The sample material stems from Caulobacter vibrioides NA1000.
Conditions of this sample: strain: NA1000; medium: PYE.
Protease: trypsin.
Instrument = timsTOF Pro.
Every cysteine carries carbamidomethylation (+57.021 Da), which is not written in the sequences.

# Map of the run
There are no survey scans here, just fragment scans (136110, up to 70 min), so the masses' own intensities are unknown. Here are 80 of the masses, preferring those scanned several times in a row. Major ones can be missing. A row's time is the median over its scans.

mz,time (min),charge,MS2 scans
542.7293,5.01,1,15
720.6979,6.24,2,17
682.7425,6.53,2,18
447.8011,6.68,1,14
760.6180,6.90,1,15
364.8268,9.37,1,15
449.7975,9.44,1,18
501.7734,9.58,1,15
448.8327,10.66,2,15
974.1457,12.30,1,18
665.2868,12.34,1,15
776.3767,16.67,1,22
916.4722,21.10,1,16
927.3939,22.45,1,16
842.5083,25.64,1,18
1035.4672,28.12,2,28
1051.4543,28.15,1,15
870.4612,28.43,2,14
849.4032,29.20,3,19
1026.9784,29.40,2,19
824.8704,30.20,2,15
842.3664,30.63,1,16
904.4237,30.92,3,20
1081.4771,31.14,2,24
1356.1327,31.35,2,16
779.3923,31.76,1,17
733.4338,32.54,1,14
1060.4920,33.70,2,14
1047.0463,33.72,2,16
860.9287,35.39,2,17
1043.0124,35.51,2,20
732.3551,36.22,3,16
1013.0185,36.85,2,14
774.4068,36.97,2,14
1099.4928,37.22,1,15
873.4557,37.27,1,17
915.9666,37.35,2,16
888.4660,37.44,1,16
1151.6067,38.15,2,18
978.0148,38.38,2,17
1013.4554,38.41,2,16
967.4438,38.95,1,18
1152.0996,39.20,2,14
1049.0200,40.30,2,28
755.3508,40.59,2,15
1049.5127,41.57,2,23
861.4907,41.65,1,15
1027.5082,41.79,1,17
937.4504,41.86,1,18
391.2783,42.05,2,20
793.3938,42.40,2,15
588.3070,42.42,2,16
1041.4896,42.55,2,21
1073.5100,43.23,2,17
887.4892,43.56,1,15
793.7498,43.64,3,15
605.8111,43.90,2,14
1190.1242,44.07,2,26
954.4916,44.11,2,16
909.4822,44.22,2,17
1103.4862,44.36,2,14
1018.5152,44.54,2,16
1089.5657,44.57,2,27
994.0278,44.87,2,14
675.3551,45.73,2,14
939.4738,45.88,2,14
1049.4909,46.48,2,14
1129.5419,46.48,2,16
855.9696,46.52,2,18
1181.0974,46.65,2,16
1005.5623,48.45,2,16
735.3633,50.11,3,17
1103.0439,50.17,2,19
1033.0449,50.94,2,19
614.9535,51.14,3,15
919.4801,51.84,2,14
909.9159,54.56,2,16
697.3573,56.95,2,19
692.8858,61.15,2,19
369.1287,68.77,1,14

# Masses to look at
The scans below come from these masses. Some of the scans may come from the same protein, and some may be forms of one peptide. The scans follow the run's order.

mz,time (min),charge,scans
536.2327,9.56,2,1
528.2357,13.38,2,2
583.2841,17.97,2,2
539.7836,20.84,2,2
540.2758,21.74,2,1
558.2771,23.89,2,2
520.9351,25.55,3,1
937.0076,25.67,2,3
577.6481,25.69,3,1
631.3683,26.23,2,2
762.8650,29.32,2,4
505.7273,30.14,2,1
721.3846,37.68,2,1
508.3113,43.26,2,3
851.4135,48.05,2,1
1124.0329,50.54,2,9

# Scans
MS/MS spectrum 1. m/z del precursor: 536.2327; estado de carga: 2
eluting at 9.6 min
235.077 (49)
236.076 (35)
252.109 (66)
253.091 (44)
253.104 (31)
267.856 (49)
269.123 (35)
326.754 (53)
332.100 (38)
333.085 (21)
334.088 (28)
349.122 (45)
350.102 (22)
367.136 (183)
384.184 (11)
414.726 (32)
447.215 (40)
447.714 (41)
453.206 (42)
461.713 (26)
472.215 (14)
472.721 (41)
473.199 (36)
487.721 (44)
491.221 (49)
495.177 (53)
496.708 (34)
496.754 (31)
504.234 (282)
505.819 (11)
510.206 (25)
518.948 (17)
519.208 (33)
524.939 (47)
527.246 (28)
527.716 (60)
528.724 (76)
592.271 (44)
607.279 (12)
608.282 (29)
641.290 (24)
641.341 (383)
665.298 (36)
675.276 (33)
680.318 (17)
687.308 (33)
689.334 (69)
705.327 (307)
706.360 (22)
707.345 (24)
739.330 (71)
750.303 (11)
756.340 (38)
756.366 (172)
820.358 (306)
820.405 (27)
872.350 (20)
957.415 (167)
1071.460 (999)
Peak assignments: 608.282 (y5), 705.327 (y6), 820.358 (y7), 957.415 (y8), 252.109 (b2), 367.136 (b3), 750.303 (b7), 349.122 (b3-H2O), 675.276 (b6-H2O), 504.234 (precursor-CH4SO++), 527.716 (precursor-NH3++), 1071.460 (precursor), 384.184 (PTQG internal)
Candidate: NHDPTQGM(ox)R - 99%
From: Peptide methionine sulfoxide reductase MsrA 1 (msrA1, Q9A9I6)

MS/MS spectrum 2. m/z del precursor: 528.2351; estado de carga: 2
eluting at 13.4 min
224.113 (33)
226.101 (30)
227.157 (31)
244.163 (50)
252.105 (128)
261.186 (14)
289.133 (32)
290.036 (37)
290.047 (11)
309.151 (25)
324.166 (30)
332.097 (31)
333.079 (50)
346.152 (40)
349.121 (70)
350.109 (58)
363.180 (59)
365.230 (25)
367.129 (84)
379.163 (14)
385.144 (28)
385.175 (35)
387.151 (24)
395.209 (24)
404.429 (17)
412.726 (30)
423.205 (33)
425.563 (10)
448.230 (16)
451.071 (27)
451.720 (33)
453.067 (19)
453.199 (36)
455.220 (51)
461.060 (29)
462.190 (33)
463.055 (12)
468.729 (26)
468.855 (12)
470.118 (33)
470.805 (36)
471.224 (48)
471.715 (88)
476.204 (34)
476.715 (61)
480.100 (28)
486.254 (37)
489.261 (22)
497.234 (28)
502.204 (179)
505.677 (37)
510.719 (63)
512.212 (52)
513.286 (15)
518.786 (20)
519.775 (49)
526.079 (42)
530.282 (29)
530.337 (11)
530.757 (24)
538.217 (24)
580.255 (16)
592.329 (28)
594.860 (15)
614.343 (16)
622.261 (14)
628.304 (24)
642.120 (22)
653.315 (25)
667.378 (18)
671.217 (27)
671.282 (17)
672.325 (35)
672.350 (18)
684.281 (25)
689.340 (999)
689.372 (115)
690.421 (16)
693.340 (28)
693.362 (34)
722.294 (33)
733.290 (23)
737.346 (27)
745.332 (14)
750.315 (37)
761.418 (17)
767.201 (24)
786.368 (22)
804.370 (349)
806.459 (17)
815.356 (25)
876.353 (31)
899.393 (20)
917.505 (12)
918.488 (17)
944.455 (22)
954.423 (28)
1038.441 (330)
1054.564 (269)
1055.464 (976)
Relative to scan 1, this peptide measures about 16.00 Da lighter. The peaks in common include that scan's b2, b3 and b7. Shifted by that mass: that scan's y6 to 689.340, y7 to 804.370.
Peak assignments: 363.180 (y3), 689.340 (y6), 804.370 (y7), 471.224 (y8++), 252.105 (b2), 367.129 (b3), 750.315 (b7), 289.133 (y2-NH3), 346.152 (y3-NH3), 672.325 (y6-NH3), 786.368 (y7-H2O), 349.121 (b3-H2O), 350.109 (b3-NH3), 733.290 (b7-NH3), 224.113 (a2), 1055.464 (precursor)
Candidate: NHDPTQGMR - 98%
From: Peptide methionine sulfoxide reductase MsrA 1 (msrA1, Q9A9I6)

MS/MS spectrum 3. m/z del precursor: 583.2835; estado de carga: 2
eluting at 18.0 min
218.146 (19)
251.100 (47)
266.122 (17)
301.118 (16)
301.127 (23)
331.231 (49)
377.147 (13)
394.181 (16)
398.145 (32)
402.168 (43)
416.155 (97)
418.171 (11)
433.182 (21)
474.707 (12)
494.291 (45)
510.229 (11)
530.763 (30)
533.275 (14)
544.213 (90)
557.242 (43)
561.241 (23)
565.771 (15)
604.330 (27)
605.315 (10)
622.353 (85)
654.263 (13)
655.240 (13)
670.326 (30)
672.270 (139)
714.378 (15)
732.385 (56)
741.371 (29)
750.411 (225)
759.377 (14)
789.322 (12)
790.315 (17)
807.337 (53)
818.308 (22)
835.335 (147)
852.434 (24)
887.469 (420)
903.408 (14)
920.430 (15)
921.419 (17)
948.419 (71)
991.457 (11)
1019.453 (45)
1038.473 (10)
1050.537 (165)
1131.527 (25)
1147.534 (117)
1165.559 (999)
Peak assignments: 218.146 (y2), 331.231 (y3), 494.291 (y4), 622.353 (y5), 750.411 (y6), 887.469 (y7), 1050.537 (y8), 416.155 (b3), 544.213 (b4), 672.270 (b5), 835.335 (b6), 418.171 (b6++), 948.419 (b7), 474.707 (b7++), 1019.453 (b8), 510.229 (b8++), 398.145 (b3-H2O), 654.263 (b5-H2O), 655.240 (b5-NH3), 818.308 (b6-NH3), 251.100 (a2), 807.337 (a6), 991.457 (a8), 1165.559 (precursor), 266.122 (HQ internal), 301.127 (YH internal), 394.181 (HQQ internal), 557.242 (YHQQ internal)
Candidate: DYHQQYLAK - 99%
From: Peptide methionine sulfoxide reductase MsrA 1 (msrA1, Q9A9I6)

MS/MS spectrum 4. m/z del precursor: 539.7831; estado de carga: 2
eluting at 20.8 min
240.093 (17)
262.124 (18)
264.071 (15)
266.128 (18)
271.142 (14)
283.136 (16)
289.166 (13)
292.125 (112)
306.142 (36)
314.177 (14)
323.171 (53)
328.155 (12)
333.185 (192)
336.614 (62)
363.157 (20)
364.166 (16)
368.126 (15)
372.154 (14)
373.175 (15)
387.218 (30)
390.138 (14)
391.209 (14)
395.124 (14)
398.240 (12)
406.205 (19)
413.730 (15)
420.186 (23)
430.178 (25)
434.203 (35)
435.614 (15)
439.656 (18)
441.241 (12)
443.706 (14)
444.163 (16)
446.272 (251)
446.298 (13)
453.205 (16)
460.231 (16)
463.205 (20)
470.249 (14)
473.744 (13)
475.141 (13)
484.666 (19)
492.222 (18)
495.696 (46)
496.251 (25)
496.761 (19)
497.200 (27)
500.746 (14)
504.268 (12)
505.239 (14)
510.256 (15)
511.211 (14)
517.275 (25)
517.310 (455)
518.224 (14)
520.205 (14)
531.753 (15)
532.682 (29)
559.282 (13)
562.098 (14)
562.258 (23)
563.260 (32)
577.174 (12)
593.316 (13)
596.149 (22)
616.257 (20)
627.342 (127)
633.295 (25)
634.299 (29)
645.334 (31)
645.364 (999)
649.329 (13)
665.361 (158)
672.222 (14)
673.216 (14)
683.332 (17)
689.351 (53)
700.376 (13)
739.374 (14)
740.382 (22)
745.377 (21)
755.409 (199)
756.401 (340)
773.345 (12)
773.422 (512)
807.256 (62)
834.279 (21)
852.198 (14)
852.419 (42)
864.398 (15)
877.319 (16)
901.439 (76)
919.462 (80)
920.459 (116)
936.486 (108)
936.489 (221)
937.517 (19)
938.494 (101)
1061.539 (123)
Peak assignments: 333.185 (y3), 446.272 (y4), 517.310 (y5), 645.364 (y6), 773.422 (y7), 387.218 (y7++), 936.489 (y8), 504.268 (y9++), 306.142 (b3), 434.203 (b4), 562.258 (b5), 633.295 (b6), 314.177 (y6-H2O++), 755.409 (y7-H2O), 756.401 (y7-NH3), 919.462 (y8-NH3), 460.231 (y8-NH3++), 406.205 (a4), 420.186 (YQQ internal), 441.241 (QQAL internal)
Candidate: AAYQQALSAR - 99%
From: Peptide methionine sulfoxide reductase MsrA 1 (msrA1, Q9A9I6)

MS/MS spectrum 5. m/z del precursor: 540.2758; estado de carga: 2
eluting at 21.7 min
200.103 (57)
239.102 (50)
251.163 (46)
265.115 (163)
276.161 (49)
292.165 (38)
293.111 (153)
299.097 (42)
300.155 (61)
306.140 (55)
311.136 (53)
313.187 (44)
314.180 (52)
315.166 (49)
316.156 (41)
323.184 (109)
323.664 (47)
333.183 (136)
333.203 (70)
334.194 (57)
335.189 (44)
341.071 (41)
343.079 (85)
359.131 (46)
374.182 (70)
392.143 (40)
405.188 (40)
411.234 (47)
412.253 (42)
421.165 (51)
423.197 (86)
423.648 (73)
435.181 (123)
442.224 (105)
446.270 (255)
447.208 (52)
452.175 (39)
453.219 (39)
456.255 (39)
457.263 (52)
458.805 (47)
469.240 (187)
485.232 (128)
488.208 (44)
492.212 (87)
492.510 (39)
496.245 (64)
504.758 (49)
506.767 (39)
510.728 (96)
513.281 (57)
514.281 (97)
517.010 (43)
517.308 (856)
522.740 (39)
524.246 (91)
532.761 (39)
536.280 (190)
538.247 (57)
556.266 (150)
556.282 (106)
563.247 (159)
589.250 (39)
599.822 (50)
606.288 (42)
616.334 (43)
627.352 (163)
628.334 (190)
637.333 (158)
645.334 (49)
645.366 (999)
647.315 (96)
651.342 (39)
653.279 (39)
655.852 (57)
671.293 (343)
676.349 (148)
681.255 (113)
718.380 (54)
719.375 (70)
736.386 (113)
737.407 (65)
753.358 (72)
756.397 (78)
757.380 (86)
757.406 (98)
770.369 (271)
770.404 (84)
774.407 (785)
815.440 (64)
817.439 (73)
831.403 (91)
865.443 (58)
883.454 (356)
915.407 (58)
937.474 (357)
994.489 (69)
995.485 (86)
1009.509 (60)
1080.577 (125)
Relative to scan 4, this peptide measures about 0.99 Da heavier. Recurring here: scan 4's b3, y3, y4, y5 and y6. Shifted by that mass, divided by the ion's charge: that scan's b4 to 435.181, b5 to 563.247, y7 to 774.407, y8 to 937.474, y9++ to 504.758.
Peak assignments: 333.183 (y3), 446.270 (y4), 517.308 (y5), 645.366 (y6), 323.184 (y6++), 774.407 (y7), 937.474 (y8), 469.240 (y8++), 504.758 (y9++), 306.140 (b3), 435.181 (b4), 563.247 (b5), 316.156 (y3-NH3), 627.352 (y6-H2O), 628.334 (y6-NH3), 314.180 (y6-H2O++), 756.397 (y7-H2O), 757.380 (y7-NH3), 496.245 (y9-NH3++), 200.103 (QA internal), 293.111 (YQ(deam) internal), 313.187 (QAL internal)
Candidate: AAYQ(deam)QALSAR - 99%
From: Peptide methionine sulfoxide reductase MsrA 1 (msrA1, Q9A9I6)

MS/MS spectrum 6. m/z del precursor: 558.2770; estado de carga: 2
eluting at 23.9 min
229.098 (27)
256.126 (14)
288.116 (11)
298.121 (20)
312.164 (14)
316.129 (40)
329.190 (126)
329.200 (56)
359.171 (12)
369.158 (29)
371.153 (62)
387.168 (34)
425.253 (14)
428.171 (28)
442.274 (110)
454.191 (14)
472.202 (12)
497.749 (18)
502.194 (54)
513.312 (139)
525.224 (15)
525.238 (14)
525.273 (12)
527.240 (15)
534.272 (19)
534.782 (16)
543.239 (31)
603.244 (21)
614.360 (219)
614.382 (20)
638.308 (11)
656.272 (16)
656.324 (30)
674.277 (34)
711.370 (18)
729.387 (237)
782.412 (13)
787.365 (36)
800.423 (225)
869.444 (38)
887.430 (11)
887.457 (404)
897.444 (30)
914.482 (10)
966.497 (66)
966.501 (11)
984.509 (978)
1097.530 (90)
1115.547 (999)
Peak assignments: 329.190 (y3), 442.274 (y4), 513.312 (y5), 614.360 (y6), 729.387 (y7), 800.423 (y8), 887.457 (y9), 984.509 (y10), 229.098 (b2), 316.129 (b3), 387.168 (b4), 502.194 (b5), 603.244 (b6), 674.277 (b7), 787.365 (b8), 312.164 (y3-NH3), 425.253 (y4-NH3), 711.370 (y7-H2O), 782.412 (y8-H2O), 869.444 (y9-H2O), 966.501 (y10-H2O), 298.121 (b3-H2O), 369.158 (b4-H2O), 656.272 (b7-H2O), 359.171 (a4), 1115.547 (precursor), 256.126 (PSA internal), 288.116 (ADT internal), 371.153 (PSAD internal), 472.202 (PSADT internal), 543.239 (PSADTA internal)
Candidate: MPSADTALPGR - 99%
From: Peptide methionine sulfoxide reductase MsrA 1 (msrA1, Q9A9I6)

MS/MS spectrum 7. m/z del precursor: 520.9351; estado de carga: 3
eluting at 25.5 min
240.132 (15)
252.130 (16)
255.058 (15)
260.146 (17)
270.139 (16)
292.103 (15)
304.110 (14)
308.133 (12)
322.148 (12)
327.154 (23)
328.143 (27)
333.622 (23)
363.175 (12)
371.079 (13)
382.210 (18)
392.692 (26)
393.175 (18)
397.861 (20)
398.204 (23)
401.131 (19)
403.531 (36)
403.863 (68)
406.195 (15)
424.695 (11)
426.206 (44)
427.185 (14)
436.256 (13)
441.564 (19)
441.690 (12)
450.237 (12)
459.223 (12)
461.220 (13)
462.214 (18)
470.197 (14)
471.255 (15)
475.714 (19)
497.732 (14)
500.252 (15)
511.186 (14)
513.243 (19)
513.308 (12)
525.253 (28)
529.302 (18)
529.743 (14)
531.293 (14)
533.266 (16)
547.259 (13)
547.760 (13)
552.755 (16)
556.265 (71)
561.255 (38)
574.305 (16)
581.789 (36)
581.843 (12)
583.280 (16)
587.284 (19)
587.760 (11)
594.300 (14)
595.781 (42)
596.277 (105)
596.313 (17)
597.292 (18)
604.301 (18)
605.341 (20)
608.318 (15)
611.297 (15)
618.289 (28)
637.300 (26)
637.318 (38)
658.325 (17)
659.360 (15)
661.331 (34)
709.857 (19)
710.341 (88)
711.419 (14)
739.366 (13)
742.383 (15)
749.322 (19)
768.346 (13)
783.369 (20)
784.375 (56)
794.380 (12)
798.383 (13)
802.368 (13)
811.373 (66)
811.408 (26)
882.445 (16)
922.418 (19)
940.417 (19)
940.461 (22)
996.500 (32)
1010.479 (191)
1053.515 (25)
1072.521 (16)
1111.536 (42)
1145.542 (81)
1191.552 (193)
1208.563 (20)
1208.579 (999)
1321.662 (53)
Peak assignments: 426.206 (y4), 710.341 (y6), 811.373 (y7), 406.195 (y7++), 1010.479 (y9), 1111.536 (y10), 556.265 (y10++), 1208.579 (y11), 1321.662 (y12), 661.331 (y12++), 709.857 (y13++), 240.132 (b3), 922.418 (y8-NH3), 461.220 (y8-H2O++), 547.259 (y10-H2O++), 547.760 (y10-NH3++), 1191.552 (y11-NH3), 595.781 (y11-H2O++), 596.277 (y11-NH3++), 398.204 (PTAQ internal)
Candidate: AAPIPTAQTHFVNGH - 99%
From: Peptide methionine sulfoxide reductase MsrA 1 (msrA1, Q9A9I6)

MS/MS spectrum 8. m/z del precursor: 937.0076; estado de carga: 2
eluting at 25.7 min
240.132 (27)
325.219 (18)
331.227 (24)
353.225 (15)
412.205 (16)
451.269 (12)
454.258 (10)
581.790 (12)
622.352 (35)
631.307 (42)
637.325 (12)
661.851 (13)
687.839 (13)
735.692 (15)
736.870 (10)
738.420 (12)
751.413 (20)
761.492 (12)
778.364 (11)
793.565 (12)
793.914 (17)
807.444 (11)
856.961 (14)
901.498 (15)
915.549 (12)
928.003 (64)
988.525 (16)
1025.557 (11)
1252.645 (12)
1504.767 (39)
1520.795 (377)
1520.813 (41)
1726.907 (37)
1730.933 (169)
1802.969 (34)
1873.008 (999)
Relative to scan 7, this peptide measures about 312.22 Da heavier. Recurring here: scan 7's b3. Shifted by that mass: scan 7's y4 to 738.420 (y7 here), y11 to 1520.795 (y14 here).
Peak assignments: 738.420 (y7), 661.851 (y12++), 1520.795 (y14), 1730.933 (y16), 901.498 (y17++), 240.132 (b3), 353.225 (b4), 622.352 (b7), 988.525 (b10), 1726.907 (b17), 451.269 (y4-NH3), 856.961 (y16-H2O++), 928.003 (precursor-H2O++), 1873.008 (precursor)
Candidate: AAPIPTAQTHFVNGHALK - 99%
From: Peptide methionine sulfoxide reductase MsrA 1 (msrA1, Q9A9I6)

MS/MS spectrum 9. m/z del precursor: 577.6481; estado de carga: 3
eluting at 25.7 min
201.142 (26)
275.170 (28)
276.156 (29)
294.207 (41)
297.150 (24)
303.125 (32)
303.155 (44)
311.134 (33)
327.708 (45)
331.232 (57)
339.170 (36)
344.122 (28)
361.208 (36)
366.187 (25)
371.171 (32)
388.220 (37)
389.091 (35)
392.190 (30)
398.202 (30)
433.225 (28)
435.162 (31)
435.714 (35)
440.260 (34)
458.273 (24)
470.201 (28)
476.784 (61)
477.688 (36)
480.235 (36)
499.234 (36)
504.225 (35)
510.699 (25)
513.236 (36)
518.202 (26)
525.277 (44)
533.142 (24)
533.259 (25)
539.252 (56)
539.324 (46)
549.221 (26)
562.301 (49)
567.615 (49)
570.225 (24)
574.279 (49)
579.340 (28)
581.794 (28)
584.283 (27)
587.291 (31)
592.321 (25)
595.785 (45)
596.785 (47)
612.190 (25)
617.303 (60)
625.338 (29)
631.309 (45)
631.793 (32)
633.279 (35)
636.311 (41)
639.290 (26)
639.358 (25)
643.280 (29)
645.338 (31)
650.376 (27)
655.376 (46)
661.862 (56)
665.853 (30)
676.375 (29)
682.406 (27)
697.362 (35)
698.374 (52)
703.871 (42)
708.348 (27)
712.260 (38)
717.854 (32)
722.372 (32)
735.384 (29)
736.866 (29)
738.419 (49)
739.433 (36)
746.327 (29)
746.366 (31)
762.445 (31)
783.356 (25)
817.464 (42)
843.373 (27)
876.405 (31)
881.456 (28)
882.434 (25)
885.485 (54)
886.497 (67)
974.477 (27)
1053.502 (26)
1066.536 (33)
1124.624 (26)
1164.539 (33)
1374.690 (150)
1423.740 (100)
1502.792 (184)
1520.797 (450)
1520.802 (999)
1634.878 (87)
Relative to scan 8, the neutral mass is about 142.08 Da lighter. Shared peaks include that scan's y7, y12++ and y14.
Peak assignments: 331.232 (y3), 639.358 (y6), 738.419 (y7), 885.485 (y8), 562.301 (y10++), 661.862 (y12++), 1423.740 (y13), 1520.797 (y14), 361.208 (y7-NH3++), 703.871 (y13-NH3++), 1502.792 (y14-H2O), 398.202 (PTAQ internal), 636.311 (PTAQTH internal)
Candidate: PIPTAQTHFVNGHALK - 98%
From: Peptide methionine sulfoxide reductase MsrA 1 (msrA1, Q9A9I6)

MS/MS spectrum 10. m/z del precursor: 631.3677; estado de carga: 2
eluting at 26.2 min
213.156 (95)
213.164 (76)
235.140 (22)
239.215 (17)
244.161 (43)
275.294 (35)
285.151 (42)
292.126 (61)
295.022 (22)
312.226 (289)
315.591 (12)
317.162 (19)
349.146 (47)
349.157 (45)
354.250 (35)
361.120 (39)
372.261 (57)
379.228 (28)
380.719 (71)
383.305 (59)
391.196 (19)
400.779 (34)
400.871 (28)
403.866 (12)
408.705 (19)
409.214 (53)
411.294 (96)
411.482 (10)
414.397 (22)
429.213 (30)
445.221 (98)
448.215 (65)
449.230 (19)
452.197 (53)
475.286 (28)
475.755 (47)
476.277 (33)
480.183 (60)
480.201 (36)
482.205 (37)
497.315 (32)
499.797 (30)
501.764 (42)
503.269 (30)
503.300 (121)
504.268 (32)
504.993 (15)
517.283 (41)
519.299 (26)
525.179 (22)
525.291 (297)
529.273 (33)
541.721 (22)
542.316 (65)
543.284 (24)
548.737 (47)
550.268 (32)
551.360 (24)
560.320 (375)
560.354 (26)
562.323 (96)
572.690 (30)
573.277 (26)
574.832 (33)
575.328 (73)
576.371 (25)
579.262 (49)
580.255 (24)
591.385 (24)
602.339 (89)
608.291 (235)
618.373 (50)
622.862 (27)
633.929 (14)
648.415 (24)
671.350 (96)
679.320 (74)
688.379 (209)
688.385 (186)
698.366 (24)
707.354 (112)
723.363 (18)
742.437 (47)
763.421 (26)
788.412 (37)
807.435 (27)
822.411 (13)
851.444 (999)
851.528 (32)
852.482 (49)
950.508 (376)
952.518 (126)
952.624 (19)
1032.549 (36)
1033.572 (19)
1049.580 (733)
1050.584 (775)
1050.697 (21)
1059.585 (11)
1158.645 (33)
Peak assignments: 372.261 (y3), 503.300 (y4), 560.320 (y5), 688.379 (y6), 851.444 (y7), 950.508 (y8), 475.755 (y8++), 1049.580 (y9), 525.291 (y9++), 574.832 (y10++), 213.156 (b2), 312.226 (b3), 411.294 (b4), 354.250 (y3-H2O), 671.350 (y6-NH3), 1032.549 (y9-NH3), 622.862 (precursor-NH3++), 292.126 (YQ internal), 317.162 (GMK internal), 391.196 (VYQ internal), 445.221 (QGMK internal), 448.215 (VYQG internal), 1050.584 (y9 iso1)
Candidate: LVVVYQGMKPK - 99%
From: Magnesium transporter MgtE intracellular domain-containing protein (CCNA_02138, A0A0H3C9Y2)

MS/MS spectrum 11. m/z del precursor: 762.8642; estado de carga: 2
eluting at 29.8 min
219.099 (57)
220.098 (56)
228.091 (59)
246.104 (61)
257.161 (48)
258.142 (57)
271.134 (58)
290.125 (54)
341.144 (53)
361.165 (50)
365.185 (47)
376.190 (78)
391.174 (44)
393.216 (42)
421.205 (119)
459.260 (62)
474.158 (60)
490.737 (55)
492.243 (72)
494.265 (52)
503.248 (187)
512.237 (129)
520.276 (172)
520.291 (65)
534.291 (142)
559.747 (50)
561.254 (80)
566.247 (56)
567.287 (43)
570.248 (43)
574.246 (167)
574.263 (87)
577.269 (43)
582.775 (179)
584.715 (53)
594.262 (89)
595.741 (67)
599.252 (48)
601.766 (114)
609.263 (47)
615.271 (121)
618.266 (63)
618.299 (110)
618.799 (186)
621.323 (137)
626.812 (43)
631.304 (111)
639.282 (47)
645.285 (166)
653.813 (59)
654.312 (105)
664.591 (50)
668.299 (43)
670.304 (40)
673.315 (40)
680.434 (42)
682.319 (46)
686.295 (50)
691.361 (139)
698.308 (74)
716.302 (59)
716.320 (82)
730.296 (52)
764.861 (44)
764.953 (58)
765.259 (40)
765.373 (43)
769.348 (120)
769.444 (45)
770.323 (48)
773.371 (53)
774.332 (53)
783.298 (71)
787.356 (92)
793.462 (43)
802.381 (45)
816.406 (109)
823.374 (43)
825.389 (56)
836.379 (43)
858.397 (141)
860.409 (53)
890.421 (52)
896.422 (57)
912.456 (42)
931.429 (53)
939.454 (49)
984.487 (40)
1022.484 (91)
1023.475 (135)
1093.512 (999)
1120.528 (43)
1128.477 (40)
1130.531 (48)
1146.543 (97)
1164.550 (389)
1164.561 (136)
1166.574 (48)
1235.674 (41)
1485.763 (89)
Peak assignments: 219.099 (y2), 361.165 (y4), 503.248 (y6), 631.304 (y7), 258.142 (b3), 421.205 (b4), 520.276 (b5), 621.323 (b6), 823.374 (b8), 1022.484 (b10), 1093.512 (b11), 1164.550 (b12), 1146.543 (b12-H2O)
Candidate: SGLYVTSDAQAAAAAE - 99%
From: Peptide methionine sulfoxide reductase MsrA 1 (msrA1, Q9A9I6)

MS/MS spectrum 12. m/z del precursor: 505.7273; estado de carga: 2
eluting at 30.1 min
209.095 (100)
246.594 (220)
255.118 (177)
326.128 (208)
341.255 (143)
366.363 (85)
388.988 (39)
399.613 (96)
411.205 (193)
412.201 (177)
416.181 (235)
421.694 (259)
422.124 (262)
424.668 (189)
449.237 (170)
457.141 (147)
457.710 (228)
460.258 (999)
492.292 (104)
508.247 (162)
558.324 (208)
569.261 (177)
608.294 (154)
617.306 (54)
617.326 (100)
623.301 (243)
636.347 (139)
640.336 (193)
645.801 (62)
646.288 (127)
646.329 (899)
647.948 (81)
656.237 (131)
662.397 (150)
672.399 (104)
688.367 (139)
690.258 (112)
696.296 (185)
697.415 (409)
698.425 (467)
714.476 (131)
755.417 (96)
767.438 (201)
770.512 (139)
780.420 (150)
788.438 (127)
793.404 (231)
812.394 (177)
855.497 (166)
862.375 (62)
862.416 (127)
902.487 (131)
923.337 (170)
Peak assignments: 460.258 (y4), 646.329 (y5), 793.404 (y6)
Candidate: GCFWGVER - 70%
From: Peptide methionine sulfoxide reductase MsrA 1 (msrA1, Q9A9I6), if the peptide is right

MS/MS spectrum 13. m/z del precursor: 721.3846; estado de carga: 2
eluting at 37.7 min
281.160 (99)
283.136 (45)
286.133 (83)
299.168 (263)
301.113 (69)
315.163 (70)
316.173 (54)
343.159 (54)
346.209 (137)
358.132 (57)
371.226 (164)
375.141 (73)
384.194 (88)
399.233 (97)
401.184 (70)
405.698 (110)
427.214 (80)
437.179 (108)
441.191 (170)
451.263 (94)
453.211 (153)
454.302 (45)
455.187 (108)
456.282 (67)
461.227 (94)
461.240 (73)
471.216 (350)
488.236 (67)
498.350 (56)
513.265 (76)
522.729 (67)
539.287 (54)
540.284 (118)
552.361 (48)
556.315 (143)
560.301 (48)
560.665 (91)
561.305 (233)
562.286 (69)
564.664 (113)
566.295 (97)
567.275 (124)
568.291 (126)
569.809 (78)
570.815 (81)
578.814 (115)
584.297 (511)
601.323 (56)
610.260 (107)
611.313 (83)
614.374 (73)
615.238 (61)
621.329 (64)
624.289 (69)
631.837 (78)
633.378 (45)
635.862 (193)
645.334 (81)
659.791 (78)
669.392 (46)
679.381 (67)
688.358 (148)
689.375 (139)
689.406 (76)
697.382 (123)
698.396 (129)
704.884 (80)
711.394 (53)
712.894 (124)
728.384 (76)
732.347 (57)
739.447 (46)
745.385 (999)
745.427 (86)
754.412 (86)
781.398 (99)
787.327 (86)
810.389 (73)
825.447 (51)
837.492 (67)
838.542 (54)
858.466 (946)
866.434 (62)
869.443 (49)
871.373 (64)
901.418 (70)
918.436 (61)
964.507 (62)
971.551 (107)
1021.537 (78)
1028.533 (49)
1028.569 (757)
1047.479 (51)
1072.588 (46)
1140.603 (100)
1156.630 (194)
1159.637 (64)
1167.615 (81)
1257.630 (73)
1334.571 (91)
Peak assignments: 346.209 (y3), 461.240 (y4), 560.301 (y5), 688.358 (y6), 745.385 (y7), 858.466 (y8), 971.551 (y9), 1028.569 (y10), 1156.630 (y11), 578.814 (y11++), 471.216 (b5), 584.297 (b6), 697.382 (b7), 754.412 (b8), 1167.615 (b12), 569.809 (y11-H2O++), 453.211 (b5-H2O), 566.295 (b6-H2O), 567.275 (b6-NH3), 679.381 (b7-H2O), 964.507 (b10-NH3), 669.392 (a7), 299.168 (IQG internal), 343.159 (QVD internal)
Candidate: GDIQGLLGQVDAQK - 99%
From: Magnesium transporter MgtE intracellular domain-containing protein (CCNA_02138, A0A0H3C9Y2)

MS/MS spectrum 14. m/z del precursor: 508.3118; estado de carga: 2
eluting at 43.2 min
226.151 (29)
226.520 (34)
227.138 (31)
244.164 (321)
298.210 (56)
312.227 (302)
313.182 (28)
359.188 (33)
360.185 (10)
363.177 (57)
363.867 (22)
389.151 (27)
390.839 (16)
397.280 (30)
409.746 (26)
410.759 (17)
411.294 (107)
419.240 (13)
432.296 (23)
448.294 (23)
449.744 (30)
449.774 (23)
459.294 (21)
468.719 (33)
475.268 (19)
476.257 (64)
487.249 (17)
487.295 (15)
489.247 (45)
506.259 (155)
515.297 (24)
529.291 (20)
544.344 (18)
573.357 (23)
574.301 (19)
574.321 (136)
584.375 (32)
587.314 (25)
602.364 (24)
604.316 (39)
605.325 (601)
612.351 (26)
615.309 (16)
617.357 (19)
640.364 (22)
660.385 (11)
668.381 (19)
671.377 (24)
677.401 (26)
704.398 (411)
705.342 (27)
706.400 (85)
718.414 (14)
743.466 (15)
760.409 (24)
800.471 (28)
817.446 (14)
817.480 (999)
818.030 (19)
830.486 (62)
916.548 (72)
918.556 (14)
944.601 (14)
Peak assignments: 244.164 (y2), 359.188 (y3), 506.259 (y4), 605.325 (y5), 704.398 (y6), 817.480 (y7), 916.548 (y8), 312.227 (b3), 411.294 (b4), 227.138 (y2-NH3), 587.314 (y5-H2O), 449.774 (y8-H2O++), 459.294 (LVVF internal)
Candidate: VVLVVFDPK - 99%
From: Peptide methionine sulfoxide reductase MsrA 1 (msrA1, Q9A9I6)

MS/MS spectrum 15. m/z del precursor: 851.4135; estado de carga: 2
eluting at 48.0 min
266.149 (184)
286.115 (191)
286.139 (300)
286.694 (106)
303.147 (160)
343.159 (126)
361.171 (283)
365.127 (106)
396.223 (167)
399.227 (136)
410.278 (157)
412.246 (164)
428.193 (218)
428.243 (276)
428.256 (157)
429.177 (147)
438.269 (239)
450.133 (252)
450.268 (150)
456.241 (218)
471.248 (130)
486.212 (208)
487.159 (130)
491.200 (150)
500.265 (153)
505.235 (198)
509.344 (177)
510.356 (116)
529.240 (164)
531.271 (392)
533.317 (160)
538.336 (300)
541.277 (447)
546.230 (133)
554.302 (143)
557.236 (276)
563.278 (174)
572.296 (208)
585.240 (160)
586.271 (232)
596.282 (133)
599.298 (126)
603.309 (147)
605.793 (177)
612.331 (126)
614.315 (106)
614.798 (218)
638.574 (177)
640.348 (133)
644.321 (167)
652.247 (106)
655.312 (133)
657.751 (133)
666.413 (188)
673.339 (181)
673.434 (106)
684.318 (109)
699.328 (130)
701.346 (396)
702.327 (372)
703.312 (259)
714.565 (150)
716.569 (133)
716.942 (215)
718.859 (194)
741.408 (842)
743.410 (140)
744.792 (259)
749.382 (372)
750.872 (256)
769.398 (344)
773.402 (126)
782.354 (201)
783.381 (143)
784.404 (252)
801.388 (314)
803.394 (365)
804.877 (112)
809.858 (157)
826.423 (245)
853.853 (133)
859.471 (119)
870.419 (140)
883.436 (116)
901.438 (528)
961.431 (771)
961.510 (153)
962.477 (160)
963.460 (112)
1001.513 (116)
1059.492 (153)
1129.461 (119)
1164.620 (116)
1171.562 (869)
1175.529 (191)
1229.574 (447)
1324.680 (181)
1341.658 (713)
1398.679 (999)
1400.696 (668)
Peak assignments: 361.171 (y4), 531.271 (y6), 741.408 (y8), 901.438 (y9), 546.230 (b6), 702.327 (b8), 801.388 (b9), 961.431 (b10), 1171.562 (b12), 1341.658 (b14), 1398.679 (b15), 286.139 (y3-H2O), 343.159 (y4-H2O), 456.241 (y5-H2O), 883.436 (y9-H2O), 585.240 (b7-H2O), 684.318 (b8-H2O), 783.381 (b9-H2O), 303.147 (a3), 428.193 (CPIG internal), 438.269 (PIGLG internal)
Candidate: CGIGGTGVVCPIGLGVEG - 90%
From: Peptide methionine sulfoxide reductase MsrA 1 (msrA1, Q9A9I6)

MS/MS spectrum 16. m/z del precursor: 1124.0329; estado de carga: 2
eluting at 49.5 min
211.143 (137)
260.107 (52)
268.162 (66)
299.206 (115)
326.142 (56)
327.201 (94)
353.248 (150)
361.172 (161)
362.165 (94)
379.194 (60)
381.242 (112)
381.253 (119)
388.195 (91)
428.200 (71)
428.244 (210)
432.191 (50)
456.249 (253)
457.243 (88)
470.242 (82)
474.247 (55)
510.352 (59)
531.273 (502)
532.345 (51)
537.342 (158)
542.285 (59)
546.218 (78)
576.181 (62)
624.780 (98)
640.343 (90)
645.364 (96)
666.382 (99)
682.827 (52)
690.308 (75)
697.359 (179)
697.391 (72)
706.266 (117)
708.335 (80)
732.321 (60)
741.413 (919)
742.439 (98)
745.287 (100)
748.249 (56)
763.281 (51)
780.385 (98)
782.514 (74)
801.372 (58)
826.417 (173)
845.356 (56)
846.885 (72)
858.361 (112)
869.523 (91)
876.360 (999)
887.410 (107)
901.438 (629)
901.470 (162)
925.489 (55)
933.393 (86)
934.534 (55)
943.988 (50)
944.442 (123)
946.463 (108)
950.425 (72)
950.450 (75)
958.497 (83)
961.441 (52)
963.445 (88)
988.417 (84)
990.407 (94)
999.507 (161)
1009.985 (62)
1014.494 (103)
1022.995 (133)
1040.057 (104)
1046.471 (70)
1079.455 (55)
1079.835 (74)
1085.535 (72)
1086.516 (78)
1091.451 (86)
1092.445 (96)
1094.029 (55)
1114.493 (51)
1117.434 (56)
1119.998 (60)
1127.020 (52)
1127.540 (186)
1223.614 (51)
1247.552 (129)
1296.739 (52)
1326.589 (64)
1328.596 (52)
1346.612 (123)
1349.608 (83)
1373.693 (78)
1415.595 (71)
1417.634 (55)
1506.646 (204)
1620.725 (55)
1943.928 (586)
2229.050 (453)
Compared with scan 15, the neutral mass is about 545.24 Da heavier. Recurring here: scan 15's y4, y6, y8 and y9. Moved by the same mass: that scan's b6 to 1091.451 (b11 here), b8 to 1247.552 (b13 here), b9 to 1346.612 (b14 here), b10 to 1506.646 (b15 here), b15 to 1943.928 (b20 here).
Peak assignments: 361.172 (y4), 474.247 (y5), 531.273 (y6), 741.413 (y8), 901.438 (y9), 326.142 (b3), 706.266 (b6), 763.281 (b7), 876.360 (b8), 933.393 (b9), 990.407 (b10), 1091.451 (b11), 1247.552 (b13), 1346.612 (b14), 1506.646 (b15), 1943.928 (b20), 456.249 (y5-H2O), 745.287 (b7-H2O), 858.361 (b8-H2O), 1328.596 (b14-H2O), 211.143 (PI internal), 260.107 (VC internal), 268.162 (PIG internal), 327.201 (GLGV internal), 470.242 (VCPI internal), 537.342 (PIGLGV internal), 1092.445 (b11 iso1)
Candidate: NPNGYCGIGGTGVVCPIGLGVEG - 99%
From: Peptide methionine sulfoxide reductase MsrA 1 (msrA1, Q9A9I6)

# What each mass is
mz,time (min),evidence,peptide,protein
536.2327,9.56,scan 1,NHDPTQGM(ox)R,msrA1
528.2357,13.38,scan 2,NHDPTQGMR,msrA1
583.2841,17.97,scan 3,DYHQQYLAK,msrA1
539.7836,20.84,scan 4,AAYQQALSAR,msrA1
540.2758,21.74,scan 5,AAYQ(deam)QALSAR,msrA1
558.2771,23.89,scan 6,MPSADTALPGR,msrA1
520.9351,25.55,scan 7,AAPIPTAQTHFVNGH,msrA1
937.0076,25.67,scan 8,AAPIPTAQTHFVNGHALK,msrA1
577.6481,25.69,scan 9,PIPTAQTHFVNGHALK,msrA1
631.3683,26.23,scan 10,LVVVYQGMKPK,Magnesium transporter MgtE intracellular domain-containing protein (A0A0H3C9Y2)
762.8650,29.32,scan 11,SGLYVTSDAQAAAAAE,msrA1
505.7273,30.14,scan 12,GCFWGVER (uncertain),"msrA1, if the peptide is right"
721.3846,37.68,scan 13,GDIQGLLGQVDAQK,Magnesium transporter MgtE intracellular domain-containing protein (A0A0H3C9Y2)
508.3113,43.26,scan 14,VVLVVFDPK,msrA1
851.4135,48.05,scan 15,CGIGGTGVVCPIGLGVEG,msrA1
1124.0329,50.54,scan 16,NPNGYCGIGGTGVVCPIGLGVEG,msrA1

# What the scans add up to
- Scans 1, 2, 3, 4, 5, 6, 7, 8, 9, 11, 14, 15 and 16: 11 peptides of Peptide methionine sulfoxide reductase MsrA 1 (msrA1, Q9A9I6). These scans cover residues 10-38, 98-106, 120-128, 139-154, 157-166 and 186-217 of its 217 residues. Scan 12 may belong here too.
- Scans 10 and 13: 2 peptides of Magnesium transporter MgtE intracellular domain-containing protein (CCNA_02138, A0A0H3C9Y2). These scans cover residues 139-152 and 159-169 of its 264 residues.